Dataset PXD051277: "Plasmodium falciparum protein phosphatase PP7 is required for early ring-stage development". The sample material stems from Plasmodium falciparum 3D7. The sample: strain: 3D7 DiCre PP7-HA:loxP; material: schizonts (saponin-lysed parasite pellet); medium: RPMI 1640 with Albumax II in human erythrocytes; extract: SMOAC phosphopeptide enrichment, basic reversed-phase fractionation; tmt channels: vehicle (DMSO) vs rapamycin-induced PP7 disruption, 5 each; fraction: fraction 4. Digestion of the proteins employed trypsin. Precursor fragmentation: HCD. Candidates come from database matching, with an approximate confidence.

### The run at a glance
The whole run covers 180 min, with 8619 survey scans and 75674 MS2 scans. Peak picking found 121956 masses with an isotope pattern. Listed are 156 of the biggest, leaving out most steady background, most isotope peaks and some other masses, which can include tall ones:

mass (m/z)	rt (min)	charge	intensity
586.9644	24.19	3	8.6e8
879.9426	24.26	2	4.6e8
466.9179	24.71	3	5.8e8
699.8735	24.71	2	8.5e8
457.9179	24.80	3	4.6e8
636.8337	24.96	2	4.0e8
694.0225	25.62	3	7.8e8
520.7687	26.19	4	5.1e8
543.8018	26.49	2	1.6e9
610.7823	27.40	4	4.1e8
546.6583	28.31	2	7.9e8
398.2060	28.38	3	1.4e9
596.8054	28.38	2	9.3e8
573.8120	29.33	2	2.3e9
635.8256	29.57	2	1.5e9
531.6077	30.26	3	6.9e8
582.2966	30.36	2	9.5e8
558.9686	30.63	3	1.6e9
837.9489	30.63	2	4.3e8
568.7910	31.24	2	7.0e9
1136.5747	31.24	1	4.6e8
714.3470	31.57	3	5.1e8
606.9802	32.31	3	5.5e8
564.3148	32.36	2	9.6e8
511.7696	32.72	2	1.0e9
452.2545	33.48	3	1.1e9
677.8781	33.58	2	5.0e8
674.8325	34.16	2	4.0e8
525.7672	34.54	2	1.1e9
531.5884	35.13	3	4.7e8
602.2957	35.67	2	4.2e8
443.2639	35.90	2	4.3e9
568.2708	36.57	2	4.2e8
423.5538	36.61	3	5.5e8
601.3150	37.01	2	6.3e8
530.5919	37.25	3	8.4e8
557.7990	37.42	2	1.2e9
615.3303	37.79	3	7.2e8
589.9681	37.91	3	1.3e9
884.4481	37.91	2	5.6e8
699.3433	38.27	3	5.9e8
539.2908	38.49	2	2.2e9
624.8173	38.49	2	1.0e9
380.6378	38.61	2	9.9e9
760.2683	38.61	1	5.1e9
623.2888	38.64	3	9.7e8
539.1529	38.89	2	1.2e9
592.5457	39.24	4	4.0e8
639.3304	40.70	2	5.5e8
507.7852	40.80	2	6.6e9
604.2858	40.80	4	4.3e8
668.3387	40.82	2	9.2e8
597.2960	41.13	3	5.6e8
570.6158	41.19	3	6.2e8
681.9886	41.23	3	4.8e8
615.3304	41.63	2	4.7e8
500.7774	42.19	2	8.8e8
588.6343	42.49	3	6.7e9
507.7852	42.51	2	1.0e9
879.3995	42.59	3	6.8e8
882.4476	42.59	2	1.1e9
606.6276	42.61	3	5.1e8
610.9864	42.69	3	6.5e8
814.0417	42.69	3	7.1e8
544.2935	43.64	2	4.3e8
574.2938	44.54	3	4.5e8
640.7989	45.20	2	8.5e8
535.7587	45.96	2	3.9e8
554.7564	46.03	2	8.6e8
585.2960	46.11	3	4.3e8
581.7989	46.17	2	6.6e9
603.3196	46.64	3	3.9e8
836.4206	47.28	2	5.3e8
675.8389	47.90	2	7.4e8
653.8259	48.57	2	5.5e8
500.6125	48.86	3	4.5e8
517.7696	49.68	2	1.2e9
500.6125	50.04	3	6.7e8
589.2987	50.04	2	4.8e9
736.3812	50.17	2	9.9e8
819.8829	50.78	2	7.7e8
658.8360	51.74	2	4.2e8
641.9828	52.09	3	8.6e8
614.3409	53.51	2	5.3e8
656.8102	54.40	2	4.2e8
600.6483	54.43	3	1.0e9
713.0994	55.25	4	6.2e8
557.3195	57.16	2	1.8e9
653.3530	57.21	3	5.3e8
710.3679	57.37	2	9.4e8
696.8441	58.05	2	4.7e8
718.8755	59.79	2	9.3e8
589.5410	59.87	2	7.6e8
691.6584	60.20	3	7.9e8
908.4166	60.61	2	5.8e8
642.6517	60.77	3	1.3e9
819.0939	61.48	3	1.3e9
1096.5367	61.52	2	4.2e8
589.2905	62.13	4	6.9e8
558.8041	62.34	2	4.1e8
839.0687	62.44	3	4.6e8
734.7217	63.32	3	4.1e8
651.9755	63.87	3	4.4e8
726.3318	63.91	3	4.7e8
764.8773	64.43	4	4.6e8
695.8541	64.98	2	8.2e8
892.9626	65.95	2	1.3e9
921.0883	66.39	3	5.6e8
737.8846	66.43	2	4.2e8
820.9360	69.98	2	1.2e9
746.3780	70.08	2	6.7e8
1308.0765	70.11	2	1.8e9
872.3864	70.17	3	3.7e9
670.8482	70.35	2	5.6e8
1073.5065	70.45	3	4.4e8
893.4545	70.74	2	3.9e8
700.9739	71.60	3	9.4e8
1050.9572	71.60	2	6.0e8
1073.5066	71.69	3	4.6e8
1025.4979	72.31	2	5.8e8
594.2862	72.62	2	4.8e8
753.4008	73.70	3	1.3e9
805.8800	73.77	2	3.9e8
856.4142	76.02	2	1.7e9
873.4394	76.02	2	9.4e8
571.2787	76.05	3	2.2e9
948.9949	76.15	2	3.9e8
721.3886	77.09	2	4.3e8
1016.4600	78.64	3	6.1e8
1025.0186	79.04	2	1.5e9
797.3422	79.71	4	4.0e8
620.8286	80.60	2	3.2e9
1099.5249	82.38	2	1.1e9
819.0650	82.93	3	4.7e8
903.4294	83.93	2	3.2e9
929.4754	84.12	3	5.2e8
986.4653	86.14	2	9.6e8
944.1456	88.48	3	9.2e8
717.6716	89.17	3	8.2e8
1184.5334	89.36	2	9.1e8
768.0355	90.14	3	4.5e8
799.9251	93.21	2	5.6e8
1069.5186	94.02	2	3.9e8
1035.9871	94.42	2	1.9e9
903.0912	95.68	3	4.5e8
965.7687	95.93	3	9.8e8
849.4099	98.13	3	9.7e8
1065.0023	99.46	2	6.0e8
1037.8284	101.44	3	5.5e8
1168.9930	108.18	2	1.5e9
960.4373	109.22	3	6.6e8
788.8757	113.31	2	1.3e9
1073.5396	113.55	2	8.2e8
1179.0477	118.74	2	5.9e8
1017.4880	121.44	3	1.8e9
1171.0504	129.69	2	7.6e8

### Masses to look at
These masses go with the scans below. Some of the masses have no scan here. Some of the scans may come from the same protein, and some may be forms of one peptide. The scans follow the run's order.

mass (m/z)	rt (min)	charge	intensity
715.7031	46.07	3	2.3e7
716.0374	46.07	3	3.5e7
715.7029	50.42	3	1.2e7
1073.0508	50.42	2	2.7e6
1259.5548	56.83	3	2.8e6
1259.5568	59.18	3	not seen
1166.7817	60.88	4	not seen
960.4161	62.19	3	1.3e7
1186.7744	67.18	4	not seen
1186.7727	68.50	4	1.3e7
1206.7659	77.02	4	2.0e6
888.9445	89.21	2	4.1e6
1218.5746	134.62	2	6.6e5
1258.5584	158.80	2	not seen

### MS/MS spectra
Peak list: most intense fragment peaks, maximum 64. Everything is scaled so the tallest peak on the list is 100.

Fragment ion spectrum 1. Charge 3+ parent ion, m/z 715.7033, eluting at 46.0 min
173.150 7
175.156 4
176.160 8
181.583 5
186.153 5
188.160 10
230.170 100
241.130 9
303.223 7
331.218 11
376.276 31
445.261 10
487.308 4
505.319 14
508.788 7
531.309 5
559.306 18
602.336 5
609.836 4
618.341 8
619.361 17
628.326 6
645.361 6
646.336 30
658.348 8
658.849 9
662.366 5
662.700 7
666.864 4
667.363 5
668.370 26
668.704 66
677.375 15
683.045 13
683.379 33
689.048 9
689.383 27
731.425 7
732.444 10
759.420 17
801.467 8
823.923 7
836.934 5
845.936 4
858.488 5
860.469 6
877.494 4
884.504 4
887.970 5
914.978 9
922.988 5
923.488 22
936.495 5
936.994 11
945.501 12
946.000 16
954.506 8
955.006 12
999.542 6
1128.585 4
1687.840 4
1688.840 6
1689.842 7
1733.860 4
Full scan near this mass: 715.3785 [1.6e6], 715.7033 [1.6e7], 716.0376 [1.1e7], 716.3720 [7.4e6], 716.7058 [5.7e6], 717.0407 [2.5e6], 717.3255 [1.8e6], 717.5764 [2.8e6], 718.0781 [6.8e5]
Assignments:
230.170,tag ion
303.223,a1
331.218,b1
376.276,y1
445.261,b2
487.308,y2-H2O
505.319,y2
508.788,b7++
531.309,a3
559.306,b3
602.336,y3-NH3
618.341,a4
619.361,y3
628.326,b4-H2O
646.336,b4
658.348,b10-H3PO4++
658.849,b10-H3PO4++ isotope
683.045,p-H3PO4+++
731.425,a5
732.444,y4
759.420,b5
801.467,y5-H3PO4
860.469,b6
999.542,b7-NH3
1128.585,b8-NH3
Likeliest peptide: (tmt)-TNNSITRETS(ph)LNEK(tmt)
Confidence in the match: 90%
Could also be: (tmt)-TNNSITRET(ph)SLNEK(tmt) (10%)
Source protein: RNA (Uracil-5-)methyltransferase, putative (PF3D7_1133800, Q8II27)

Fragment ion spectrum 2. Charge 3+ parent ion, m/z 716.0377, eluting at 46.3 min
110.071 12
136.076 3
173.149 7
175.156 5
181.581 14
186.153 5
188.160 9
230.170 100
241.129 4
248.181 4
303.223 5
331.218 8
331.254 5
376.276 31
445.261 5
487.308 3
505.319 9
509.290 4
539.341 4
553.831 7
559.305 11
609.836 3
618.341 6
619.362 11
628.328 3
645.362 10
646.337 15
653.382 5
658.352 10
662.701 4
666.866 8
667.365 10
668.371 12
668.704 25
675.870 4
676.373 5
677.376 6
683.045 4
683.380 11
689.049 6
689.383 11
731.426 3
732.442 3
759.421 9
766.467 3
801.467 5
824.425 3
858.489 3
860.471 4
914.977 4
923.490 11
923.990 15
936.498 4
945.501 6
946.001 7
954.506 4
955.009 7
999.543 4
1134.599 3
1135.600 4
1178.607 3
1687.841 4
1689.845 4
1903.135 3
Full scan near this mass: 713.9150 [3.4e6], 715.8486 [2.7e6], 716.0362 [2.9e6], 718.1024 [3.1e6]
Assignments:
230.170,tag ion
303.223,a1
331.218,b1
376.276,y1
445.261,b2
487.308,y2-H2O
505.319,y2
559.305,b3
618.341,a4
619.362,y3
628.328,b4-H2O
646.337,b4
683.045,p-H3PO4+++
683.380,p-H3PO4+++ isotope
731.426,a5
732.442,y4
759.421,b5
801.467,y5-H3PO4
860.471,b6
999.543,b7-NH3
Likeliest peptide: (tmt)-TNNSITRETS(ph)LNEK(tmt) at M+1
Confidence in the match: 90%
Could also be: (tmt)-TNNSITRET(ph)SLNEK(tmt) at M+1 (10%)
Source protein: RNA (Uracil-5-)methyltransferase, putative (PF3D7_1133800, Q8II27)

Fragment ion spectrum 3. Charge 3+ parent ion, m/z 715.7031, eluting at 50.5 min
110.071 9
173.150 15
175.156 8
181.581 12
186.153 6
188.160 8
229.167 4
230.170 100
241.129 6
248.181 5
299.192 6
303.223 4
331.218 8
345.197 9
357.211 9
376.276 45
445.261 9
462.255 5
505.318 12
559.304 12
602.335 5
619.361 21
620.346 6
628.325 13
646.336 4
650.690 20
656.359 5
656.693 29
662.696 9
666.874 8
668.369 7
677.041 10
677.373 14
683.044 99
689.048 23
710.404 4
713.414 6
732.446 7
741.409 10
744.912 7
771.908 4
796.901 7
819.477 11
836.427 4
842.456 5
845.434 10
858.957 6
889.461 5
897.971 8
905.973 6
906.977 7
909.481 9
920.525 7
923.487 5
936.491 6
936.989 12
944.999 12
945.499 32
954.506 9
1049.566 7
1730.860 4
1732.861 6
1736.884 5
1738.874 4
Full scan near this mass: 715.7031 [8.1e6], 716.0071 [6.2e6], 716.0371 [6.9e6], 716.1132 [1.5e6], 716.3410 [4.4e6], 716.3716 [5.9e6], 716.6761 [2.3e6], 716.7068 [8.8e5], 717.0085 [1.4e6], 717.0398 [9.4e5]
Same precursor as scan 1, but 5 min later. A modification may sit on another residue here, which would move the fragments between the two sites. Shared peaks include scan 1's b1, b2, b3, y1, y2, y3 and y4.
Assignments:
230.170,tag ion
303.223,a1
331.218,b1
376.276,y1
445.261,b2
505.318,y2
559.304,b3
602.335,y3-NH3
619.361,y3
628.325,b4-H3PO4
683.044,p-H3PO4+++
710.404,y10++
732.446,y4
741.409,b5-H3PO4
744.912,y11-H3PO4++
771.908,b12-H3PO4++
819.477,y5
836.427,b13-H3PO4++
842.456,b6-H3PO4
858.957,y13-H3PO4++
920.525,y6
1049.566,y7
Likeliest peptide: (tmt)-TNNS(ph)ITRETSLNEK(tmt)
Confidence in the match: 85%
Could also be: (tmt)-TNNSIT(ph)RETSLNEK(tmt) (15%)
Source protein: RNA (Uracil-5-)methyltransferase, putative (PF3D7_1133800, Q8II27)

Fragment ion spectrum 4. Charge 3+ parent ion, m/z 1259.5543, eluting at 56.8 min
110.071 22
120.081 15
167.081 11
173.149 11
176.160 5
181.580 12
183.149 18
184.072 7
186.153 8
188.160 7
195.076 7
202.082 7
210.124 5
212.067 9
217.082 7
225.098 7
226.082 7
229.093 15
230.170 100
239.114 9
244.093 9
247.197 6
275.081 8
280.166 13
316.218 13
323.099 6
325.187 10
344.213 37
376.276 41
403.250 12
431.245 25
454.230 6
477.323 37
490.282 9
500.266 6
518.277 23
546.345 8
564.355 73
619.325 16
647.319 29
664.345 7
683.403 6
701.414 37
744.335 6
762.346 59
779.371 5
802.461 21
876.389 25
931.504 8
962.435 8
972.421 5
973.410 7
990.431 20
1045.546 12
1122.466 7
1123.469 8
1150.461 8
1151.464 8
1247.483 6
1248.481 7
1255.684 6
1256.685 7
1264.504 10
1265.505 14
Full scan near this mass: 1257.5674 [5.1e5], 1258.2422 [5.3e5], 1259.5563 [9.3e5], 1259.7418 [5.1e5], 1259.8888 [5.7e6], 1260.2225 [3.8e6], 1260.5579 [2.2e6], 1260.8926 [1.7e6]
Assignments:
110.071,H immonium
120.081,F immonium
184.072,int(SN-H2O)
202.082,int(SN)
217.082,int(SE)
225.098,int(HS)
226.082,int(EN-H2O)
229.093,int(NN)
230.170,tag ion
239.114,int(TH)
244.093,int(EN)
275.081,int(NC(cam))
316.218,a1
325.187,int(PIN)
344.213,b1
376.276,y1
403.250,a2
431.245,b2
454.230,int(PINE)
477.323,y2
490.282,a3
500.266,b3-H2O
518.277,b3
546.345,y3-H2O
564.355,y3
619.325,a4
647.319,b4
683.403,y4-H2O
701.414,y4
744.335,b5-H2O
762.346,b5
802.461,y5
876.389,b6
931.504,y6
962.435,a7
972.421,b7-H2O
973.410,b7-NH3
990.431,b7
1045.546,y7
1122.466,a8
1123.469,a8 isotope
1150.461,b8
1151.464,b8 isotope
1247.483,b9-NH3
1248.481,b9-NH3 isotope
1255.684,y9
1256.685,y9 isotope
1264.504,b9
1265.505,b9 isotope
Likeliest peptide: (tmt)-NSSEDNNC(cam)NFSENNISNNAS(ph)PINETHSTK(tmt)
Confidence in the match: 55%
Could also be: (tmt)-NSSEDNNC(cam)NFS(ph)ENNISNNASPINETHSTK(tmt) (25%); (tmt)-NSSEDNNC(cam)NFSENNIS(ph)NNASPINETHSTK(tmt) (15%)
Source protein: RNA (Uracil-5-)methyltransferase, putative (PF3D7_1133800, Q8II27)

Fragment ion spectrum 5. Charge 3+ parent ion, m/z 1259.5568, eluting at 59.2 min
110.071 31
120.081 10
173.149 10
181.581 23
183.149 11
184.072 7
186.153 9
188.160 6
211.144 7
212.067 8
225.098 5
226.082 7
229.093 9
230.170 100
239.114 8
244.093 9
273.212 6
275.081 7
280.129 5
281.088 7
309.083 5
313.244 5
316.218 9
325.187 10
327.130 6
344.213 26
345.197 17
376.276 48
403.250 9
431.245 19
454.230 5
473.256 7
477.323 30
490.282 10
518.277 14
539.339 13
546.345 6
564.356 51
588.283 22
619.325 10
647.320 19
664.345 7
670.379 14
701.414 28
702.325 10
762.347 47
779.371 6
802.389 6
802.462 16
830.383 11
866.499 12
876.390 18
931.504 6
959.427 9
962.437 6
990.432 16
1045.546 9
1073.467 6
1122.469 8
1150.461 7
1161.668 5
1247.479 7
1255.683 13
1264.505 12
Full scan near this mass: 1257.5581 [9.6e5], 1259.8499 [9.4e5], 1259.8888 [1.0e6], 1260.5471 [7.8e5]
Assignments:
110.071,H immonium
120.081,F immonium
183.149,int(PI-CO)
211.144,int(PI)
225.098,int(HS)
226.082,int(EN-H2O)
229.093,int(NN)
230.170,tag ion
239.114,int(TH)
244.093,int(EN)
275.081,int(NC(cam))
316.218,a1
325.187,int(PIN)
344.213,b1
376.276,y1
403.250,a2
431.245,b2
454.230,int(PINE)
477.323,y2
490.282,a3
518.277,b3
546.345,y3-H2O
564.356,y3
619.325,a4
647.320,b4
701.414,y4
762.347,b5
802.462,y5
876.390,b6
931.504,y6
962.437,a7
990.432,b7
1045.546,y7
1122.469,a8
1150.461,b8
1247.479,b9-NH3
1255.683,y9
1264.505,b9
Likeliest peptide: (tmt)-NSSEDNNC(cam)NFSENNISNNAS(ph)PINETHSTK(tmt)
Confidence in the match: 65%
Could also be: (tmt)-NSSEDNNC(cam)NFS(ph)ENNISNNASPINETHSTK(tmt) (20%); (tmt)-NSSEDNNC(cam)NFSENNIS(ph)NNASPINETHSTK(tmt) (15%)
Source protein: RNA (Uracil-5-)methyltransferase, putative (PF3D7_1133800, Q8II27)

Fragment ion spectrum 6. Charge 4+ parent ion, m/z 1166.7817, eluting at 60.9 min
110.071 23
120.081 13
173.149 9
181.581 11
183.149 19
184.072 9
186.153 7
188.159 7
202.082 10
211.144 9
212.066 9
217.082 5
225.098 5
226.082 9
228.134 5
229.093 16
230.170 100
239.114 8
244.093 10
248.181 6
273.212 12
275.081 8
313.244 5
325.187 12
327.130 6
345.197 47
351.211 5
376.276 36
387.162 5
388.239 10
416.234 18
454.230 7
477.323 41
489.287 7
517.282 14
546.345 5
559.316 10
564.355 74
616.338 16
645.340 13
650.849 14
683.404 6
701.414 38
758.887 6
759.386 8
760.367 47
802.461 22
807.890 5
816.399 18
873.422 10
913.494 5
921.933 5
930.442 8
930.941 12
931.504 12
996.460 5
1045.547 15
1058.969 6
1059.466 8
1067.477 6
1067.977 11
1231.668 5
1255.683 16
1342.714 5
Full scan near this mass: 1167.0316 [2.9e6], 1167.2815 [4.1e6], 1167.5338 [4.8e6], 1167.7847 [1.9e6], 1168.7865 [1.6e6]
Assignments:
110.071,H immonium
120.081,F immonium
183.149,int(PI-CO)
184.072,int(SN-H2O)
202.082,int(SN)
211.144,int(PI)
217.082,int(SE)
225.098,int(HS)
228.134,int(NI)
229.093,int(NN)
230.170,tag ion
239.114,int(TH)
244.093,int(QD)
275.081,int(NC(cam))
325.187,int(PIN)
345.197,b1
351.211,y4++
376.276,y1
387.162,int(SNNA)
388.239,a2
416.234,b2
454.230,int(PINE)
477.323,y2
489.287,a3
517.282,b3
546.345,y3-H2O
559.316,b6++
564.355,y3
616.338,b7++
645.340,b4
650.849,b8-H3PO4++
683.404,y4-H2O
701.414,y4
758.887,b10-H3PO4++
759.386,b10-H3PO4++ isotope
760.367,b5
802.461,y5
816.399,b11-H3PO4++
873.422,b12-H3PO4++
913.494,y6-H2O
930.442,b13-H3PO4++
930.941,b13-H3PO4++ isotope
931.504,y6
1045.547,y7
1067.477,b15-H3PO4++
1067.977,b15-H3PO4++ isotope
1231.668,b7
1255.683,y9
1342.714,y10
Likeliest peptide: (tmt)-DATQDK(tmt)NS(ph)SEDNNC(cam)NFSENNISNNASPINETHSTK(tmt)
Confidence in the match: 85%
Could also be: (tmt)-DATQDK(tmt)NSS(ph)EDNNC(cam)NFSENNISNNASPINETHSTK(tmt) (10%)
Source protein: RNA (Uracil-5-)methyltransferase, putative (PF3D7_1133800, Q8II27)

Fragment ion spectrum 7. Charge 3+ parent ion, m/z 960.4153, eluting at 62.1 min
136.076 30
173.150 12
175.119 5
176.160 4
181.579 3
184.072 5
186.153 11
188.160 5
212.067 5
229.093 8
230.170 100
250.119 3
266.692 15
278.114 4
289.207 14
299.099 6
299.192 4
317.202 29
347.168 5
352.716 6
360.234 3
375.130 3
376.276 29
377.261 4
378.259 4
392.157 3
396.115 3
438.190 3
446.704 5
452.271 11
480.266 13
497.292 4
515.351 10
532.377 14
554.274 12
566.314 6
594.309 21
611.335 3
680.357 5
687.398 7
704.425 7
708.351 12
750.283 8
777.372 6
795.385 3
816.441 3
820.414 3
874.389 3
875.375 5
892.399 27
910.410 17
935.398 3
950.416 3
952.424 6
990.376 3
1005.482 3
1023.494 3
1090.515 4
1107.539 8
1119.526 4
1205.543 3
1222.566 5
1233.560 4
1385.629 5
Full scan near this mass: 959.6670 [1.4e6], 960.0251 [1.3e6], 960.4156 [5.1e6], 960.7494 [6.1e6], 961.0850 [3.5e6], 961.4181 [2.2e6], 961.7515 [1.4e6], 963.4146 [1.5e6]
Assignments:
136.076,Y immonium
229.093,int(NN)
230.170,tag ion
250.119,int(YN-CO)
266.692,y2++
278.114,int(YN)
289.207,a1
317.202,b1
352.716,y4++
376.276,y1
392.157,int(YNN)
396.115,int(S(ph)DI)
452.271,a2
480.266,b2
515.351,y2-NH3
532.377,y2
554.274,y7++
566.314,a3
594.309,b3
680.357,a4
687.398,y4-NH3
704.425,y4
708.351,b4
777.372,b5-H3PO4
816.441,y5-NH3
892.399,b6-H3PO4
990.376,b6
1005.482,b7-H3PO4
1090.515,y7-NH3
1107.539,y7
1119.526,b8-H3PO4
1205.543,y8-NH3
1222.566,y8
1233.560,b9-H3PO4
1385.629,y9
Likeliest peptide: (tmt)-SYNNS(ph)DINNYYDC(cam)NEGDRK(tmt)
Confidence in the match: 65%
Could also be: (tmt)-SYNNSDINNY(ph)YDC(cam)NEGDRK(tmt) (30%)
Source protein: RNA (Uracil-5-)methyltransferase, putative (PF3D7_1133800, Q8II27)

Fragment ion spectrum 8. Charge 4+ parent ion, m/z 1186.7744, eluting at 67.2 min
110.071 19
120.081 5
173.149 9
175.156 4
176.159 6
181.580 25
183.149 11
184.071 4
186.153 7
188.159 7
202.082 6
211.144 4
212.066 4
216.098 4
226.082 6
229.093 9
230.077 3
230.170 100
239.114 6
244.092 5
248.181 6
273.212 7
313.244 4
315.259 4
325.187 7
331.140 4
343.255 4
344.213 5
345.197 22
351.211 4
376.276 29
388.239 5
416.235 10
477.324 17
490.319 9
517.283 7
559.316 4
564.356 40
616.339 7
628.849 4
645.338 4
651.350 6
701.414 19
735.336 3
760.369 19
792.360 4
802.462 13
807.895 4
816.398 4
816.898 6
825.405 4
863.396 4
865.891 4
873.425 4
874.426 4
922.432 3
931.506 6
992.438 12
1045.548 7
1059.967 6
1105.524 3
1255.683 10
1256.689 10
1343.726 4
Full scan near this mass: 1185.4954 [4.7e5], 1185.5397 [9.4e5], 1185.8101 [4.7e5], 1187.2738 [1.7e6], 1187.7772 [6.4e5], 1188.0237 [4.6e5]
Assignments:
110.071,H immonium
120.081,F immonium
183.149,int(PI-CO)
184.071,int(NS-H2O)
202.082,int(NS)
211.144,int(PI)
216.098,int(QD-CO)
229.093,int(NN)
230.077,int(DN)
230.170,tag ion
239.114,int(TH)
244.092,int(QD)
325.187,int(PIN)
345.197,b1
351.211,y4++
376.276,y1
388.239,a2
416.235,b2
477.324,y2
517.283,b3
559.316,b6++
564.356,y3
616.339,b7++
645.338,b4
701.414,y4
760.369,b5
802.462,y5
816.398,b11-H3PO4++
816.898,b11-H3PO4++ isotope
873.425,b12-H3PO4++
931.506,y6
1045.548,y7
1255.683,y9
1256.689,y9 isotope
Likeliest peptide: (tmt)-DATQDK(tmt)NSS(ph)EDNNC(cam)NFSENNISNNAS(ph)PINETHSTK(tmt)
Confidence in the match: 30%
Could also be: (tmt)-DATQDK(tmt)NS(ph)SEDNNC(cam)NFSENNISNNAS(ph)PINETHSTK(tmt) (25%); (tmt)-DATQDK(tmt)NSS(ph)EDNNC(cam)NFSENNIS(ph)NNASPINETHSTK(tmt) (10%); (tmt)-DATQDK(tmt)NSS(ph)EDNNC(cam)NFS(ph)ENNISNNASPINETHSTK(tmt) (10%)
Source protein: RNA (Uracil-5-)methyltransferase, putative (PF3D7_1133800, Q8II27), if the peptide is right

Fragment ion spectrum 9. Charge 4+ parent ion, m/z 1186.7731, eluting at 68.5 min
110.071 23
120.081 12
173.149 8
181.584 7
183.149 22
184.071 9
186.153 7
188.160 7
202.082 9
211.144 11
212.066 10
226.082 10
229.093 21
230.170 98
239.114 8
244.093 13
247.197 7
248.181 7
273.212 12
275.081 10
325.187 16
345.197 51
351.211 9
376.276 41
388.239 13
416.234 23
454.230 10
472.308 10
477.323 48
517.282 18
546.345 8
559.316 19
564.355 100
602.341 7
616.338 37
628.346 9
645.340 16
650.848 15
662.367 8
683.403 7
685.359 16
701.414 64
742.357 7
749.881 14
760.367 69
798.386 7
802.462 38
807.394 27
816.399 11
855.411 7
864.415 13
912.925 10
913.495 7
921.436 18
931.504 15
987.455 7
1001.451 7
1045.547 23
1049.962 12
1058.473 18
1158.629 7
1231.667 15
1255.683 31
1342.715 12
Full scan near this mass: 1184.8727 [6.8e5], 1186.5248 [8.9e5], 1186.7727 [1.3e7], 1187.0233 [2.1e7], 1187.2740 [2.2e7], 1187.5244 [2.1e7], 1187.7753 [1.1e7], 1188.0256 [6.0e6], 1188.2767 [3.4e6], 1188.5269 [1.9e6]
Assignments:
110.071,H immonium
120.081,F immonium
183.149,int(PI-CO)
211.144,int(PI)
229.093,int(NN)
230.170,tag ion
239.114,int(TH)
244.093,int(QD)
275.081,int(NC(cam))
325.187,int(PIN)
345.197,b1
351.211,y4++
376.276,y1
388.239,a2
416.234,b2
454.230,int(PINE)
472.308,int(K(tmt)N)
477.323,y2
517.282,b3
546.345,y3-H2O
559.316,b6++
564.355,y3
616.338,b7++
628.346,y9++
645.340,b4
650.848,b8-H3PO4++
683.403,y4-H2O
701.414,y4
742.357,b5-H2O
760.367,b5
802.462,y5
816.399,b11-H3PO4++
913.495,y6-H2O
931.504,y6
1045.547,y7
1158.629,y8
1231.667,b7
1255.683,y9
1342.715,y10
Likeliest peptide: (tmt)-DATQDK(tmt)NS(ph)SEDNNC(cam)NFSENNIS(ph)NNASPINETHSTK(tmt)
Confidence in the match: 30%
Could also be: (tmt)-DATQDK(tmt)NS(ph)SEDNNC(cam)NFS(ph)ENNISNNASPINETHSTK(tmt) (25%); (tmt)-DATQDK(tmt)NS(ph)SEDNNC(cam)NFSENNISNNAS(ph)PINETHSTK(tmt) (10%); (tmt)-DATQDK(tmt)NSS(ph)EDNNC(cam)NFSENNIS(ph)NNASPINETHSTK(tmt) (10%)
Source protein: RNA (Uracil-5-)methyltransferase, putative (PF3D7_1133800, Q8II27), if the peptide is right

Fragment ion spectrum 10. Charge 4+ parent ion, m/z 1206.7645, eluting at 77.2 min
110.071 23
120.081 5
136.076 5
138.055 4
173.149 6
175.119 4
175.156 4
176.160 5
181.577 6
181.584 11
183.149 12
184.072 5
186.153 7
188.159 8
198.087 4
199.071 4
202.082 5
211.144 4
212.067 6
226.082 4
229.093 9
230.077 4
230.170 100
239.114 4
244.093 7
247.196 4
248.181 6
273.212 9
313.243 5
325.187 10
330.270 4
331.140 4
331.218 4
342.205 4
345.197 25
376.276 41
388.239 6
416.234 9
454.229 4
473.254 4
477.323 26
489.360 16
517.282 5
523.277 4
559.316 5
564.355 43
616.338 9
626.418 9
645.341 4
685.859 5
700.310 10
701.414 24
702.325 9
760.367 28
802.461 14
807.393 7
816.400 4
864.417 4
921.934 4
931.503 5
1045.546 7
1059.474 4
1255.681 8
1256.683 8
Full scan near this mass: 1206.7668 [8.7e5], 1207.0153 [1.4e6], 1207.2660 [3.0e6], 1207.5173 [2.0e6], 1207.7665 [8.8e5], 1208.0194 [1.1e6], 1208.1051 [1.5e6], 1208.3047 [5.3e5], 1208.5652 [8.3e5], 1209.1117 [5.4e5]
Assignments:
110.071,H immonium
120.081,F immonium
183.149,int(PI-CO)
184.072,int(NS-H2O)
202.082,int(NS)
211.144,int(PI)
229.093,int(NN)
230.077,int(DN)
230.170,tag ion
239.114,int(TH)
244.093,int(QD)
325.187,int(PIN)
342.205,y4-H2O++
345.197,b1
376.276,y1
388.239,a2
416.234,b2
454.229,int(PINE)
477.323,y2
517.282,b3
523.277,y7++
559.316,b6++
564.355,y3
616.338,b7++
645.341,b4
701.414,y4
760.367,b5
802.461,y5
816.400,b11-H3PO4++
931.503,y6
1045.546,y7
1255.681,y9
1256.683,y9 isotope
Likeliest peptide: (tmt)-DATQDK(tmt)NSS(ph)EDNNC(cam)NFSENNIS(ph)NNAS(ph)PINETHSTK(tmt)
Confidence in the match: 20%
Could also be: (tmt)-DATQDK(tmt)NSS(ph)EDNNC(cam)NFS(ph)ENNISNNAS(ph)PINETHSTK(tmt) (20%); (tmt)-DATQDK(tmt)NS(ph)SEDNNC(cam)NFSENNIS(ph)NNAS(ph)PINETHSTK(tmt) (15%); (tmt)-DATQDK(tmt)NS(ph)SEDNNC(cam)NFS(ph)ENNISNNAS(ph)PINETHSTK(tmt) (15%)
Source protein: RNA (Uracil-5-)methyltransferase, putative (PF3D7_1133800, Q8II27), if the peptide is right

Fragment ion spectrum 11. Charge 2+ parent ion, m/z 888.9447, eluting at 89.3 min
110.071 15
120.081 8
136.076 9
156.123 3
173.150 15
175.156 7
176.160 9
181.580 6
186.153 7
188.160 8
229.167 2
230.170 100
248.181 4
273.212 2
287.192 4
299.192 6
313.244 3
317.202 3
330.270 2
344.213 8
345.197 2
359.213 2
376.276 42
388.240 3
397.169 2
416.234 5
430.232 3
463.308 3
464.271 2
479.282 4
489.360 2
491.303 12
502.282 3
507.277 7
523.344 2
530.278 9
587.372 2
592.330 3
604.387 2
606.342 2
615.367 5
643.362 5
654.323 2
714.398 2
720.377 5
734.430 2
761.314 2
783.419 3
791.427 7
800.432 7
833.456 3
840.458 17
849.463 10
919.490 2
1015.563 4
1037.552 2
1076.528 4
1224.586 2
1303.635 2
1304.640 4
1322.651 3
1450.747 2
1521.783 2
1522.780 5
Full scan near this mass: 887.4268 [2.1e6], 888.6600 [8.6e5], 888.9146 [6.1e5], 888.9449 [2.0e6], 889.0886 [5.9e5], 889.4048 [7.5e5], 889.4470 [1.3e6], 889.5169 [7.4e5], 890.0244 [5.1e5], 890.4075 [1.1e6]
Assignments:
136.076,Y immonium
230.170,tag ion
287.192,b1
376.276,y1
388.240,a2
416.234,b2
491.303,y2
502.282,a3
530.278,b3
604.387,y3
615.367,a4
643.362,b4
714.398,b5
783.419,b6-H3PO4
1303.635,b10-H3PO4
Likeliest peptide: (tmt)-GENLAS(ph)YEIDK(tmt)
Confidence in the match: 98%
Source protein: Lipase maturation factor 2 (PF3D7_0824700, A0A5K1K8P4)

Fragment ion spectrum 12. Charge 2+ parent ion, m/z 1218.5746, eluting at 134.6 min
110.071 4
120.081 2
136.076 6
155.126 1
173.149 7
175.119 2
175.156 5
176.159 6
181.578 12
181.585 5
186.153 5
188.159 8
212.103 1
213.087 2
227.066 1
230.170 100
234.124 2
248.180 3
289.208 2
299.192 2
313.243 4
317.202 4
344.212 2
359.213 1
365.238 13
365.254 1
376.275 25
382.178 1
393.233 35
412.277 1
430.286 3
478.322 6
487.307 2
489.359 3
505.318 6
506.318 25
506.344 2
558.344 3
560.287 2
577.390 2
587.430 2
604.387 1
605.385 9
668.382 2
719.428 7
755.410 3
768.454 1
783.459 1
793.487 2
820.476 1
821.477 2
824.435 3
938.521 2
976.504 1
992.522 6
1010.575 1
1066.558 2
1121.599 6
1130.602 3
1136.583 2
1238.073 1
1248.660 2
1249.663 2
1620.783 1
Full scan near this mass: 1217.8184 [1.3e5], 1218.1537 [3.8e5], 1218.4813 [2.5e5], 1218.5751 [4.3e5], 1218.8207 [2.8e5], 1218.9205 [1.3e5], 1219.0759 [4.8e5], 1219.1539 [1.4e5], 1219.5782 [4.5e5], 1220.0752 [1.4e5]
Assignments:
136.076,Y immonium
230.170,tag ion
365.238,a1
376.275,y1
393.233,b1
478.322,a2
487.307,y2-H2O
505.318,y2
506.318,b2
577.390,a3
605.385,b3
668.382,y3
719.428,b4
755.410,y4
820.476,b5
824.435,y5-H3PO4
992.522,b7
1066.558,y7-H3PO4
Likeliest peptide: (tmt)-YIVNTGDIS(ph)ELS(ph)SYEK(tmt)
Confidence in the match: 95%
Source protein: Uncharacterized protein (PF3D7_0718800, C0H4N6)

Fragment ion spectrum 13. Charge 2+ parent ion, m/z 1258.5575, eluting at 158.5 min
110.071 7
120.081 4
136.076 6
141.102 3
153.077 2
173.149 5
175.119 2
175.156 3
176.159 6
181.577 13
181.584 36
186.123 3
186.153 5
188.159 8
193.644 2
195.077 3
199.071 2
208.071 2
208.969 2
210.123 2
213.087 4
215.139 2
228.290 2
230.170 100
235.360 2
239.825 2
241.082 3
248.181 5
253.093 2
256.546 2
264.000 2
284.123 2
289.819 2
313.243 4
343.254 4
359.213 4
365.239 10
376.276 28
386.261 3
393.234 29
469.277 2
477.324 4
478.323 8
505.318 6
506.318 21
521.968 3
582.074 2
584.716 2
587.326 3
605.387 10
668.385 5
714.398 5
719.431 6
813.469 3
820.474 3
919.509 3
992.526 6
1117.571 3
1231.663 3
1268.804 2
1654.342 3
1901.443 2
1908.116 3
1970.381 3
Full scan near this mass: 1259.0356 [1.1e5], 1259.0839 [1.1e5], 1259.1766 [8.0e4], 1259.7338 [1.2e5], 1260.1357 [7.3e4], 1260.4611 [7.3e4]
Relative to scan 12, the neutral mass is about 79.97 Da heavier. Recurring here: that scan's b2, b3, b4, b5, b7, y1, y2 and y3.
Assignments:
136.076,Y immonium
230.170,tag ion
365.239,a1
376.276,y1
393.234,b1
478.323,a2
505.318,y2
506.318,b2
605.387,b3
668.385,y3
719.431,b4
820.474,b5
992.526,b7
Likeliest peptide: (tmt)-YIVNTGDIS(ph)ELS(ph)S(ph)YEK(tmt)
Confidence in the match: 85%
Source protein: Uncharacterized protein (PF3D7_0718800, C0H4N6)

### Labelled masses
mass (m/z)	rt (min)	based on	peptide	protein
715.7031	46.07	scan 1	(tmt)-TNNSITRETS(ph)LNEK(tmt) (site uncertain)	RNA (Uracil-5-)methyltransferase, putative (Q8II27)
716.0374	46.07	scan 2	(tmt)-TNNSITRETS(ph)LNEK(tmt) at M+1 (site uncertain)	RNA (Uracil-5-)methyltransferase, putative (Q8II27)
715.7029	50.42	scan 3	(tmt)-TNNS(ph)ITRETSLNEK(tmt) (site uncertain)	RNA (Uracil-5-)methyltransferase, putative (Q8II27)
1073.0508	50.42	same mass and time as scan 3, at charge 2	(tmt)-TNNS(ph)ITRETSLNEK(tmt) (site uncertain)	RNA (Uracil-5-)methyltransferase, putative (Q8II27)
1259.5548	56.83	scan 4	(tmt)-NSSEDNNC(cam)NFSENNISNNAS(ph)PINETHSTK(tmt) (site uncertain)	RNA (Uracil-5-)methyltransferase, putative (Q8II27)
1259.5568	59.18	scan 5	(tmt)-NSSEDNNC(cam)NFSENNISNNAS(ph)PINETHSTK(tmt) (site uncertain)	RNA (Uracil-5-)methyltransferase, putative (Q8II27)
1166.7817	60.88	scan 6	(tmt)-DATQDK(tmt)NS(ph)SEDNNC(cam)NFSENNISNNASPINETHSTK(tmt) (site uncertain)	RNA (Uracil-5-)methyltransferase, putative (Q8II27)
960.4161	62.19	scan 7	(tmt)-SYNNS(ph)DINNYYDC(cam)NEGDRK(tmt) (site uncertain)	RNA (Uracil-5-)methyltransferase, putative (Q8II27)
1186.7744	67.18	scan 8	(tmt)-DATQDK(tmt)NSS(ph)EDNNC(cam)NFSENNISNNAS(ph)PINETHSTK(tmt) (only a guess)	RNA (Uracil-5-)methyltransferase, putative (Q8II27), if the peptide is right
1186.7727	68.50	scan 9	(tmt)-DATQDK(tmt)NS(ph)SEDNNC(cam)NFSENNIS(ph)NNASPINETHSTK(tmt) (only a guess)	RNA (Uracil-5-)methyltransferase, putative (Q8II27), if the peptide is right
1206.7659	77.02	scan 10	(tmt)-DATQDK(tmt)NSS(ph)EDNNC(cam)NFSENNIS(ph)NNAS(ph)PINETHSTK(tmt) (only a guess)	RNA (Uracil-5-)methyltransferase, putative (Q8II27), if the peptide is right
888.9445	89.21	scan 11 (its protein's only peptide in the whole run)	(tmt)-GENLAS(ph)YEIDK(tmt)	Lipase maturation factor 2 (A0A5K1K8P4) (rests on one peptide)
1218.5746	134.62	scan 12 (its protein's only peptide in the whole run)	(tmt)-YIVNTGDIS(ph)ELS(ph)SYEK(tmt)	Uncharacterized protein (C0H4N6) (rests on one peptide)
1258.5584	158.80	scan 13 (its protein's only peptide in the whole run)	(tmt)-YIVNTGDIS(ph)ELS(ph)S(ph)YEK(tmt)	Uncharacterized protein (C0H4N6) (rests on one peptide)

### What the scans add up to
- Scans 1, 2, 3, 4, 5, 6 and 7: 4 peptides of RNA (Uracil-5-)methyltransferase, putative (PF3D7_1133800, Q8II27). These scans cover residues 245-263, 418-431 and 484-518 of its 857 residues. Scans 8, 9 and 10 may belong here too.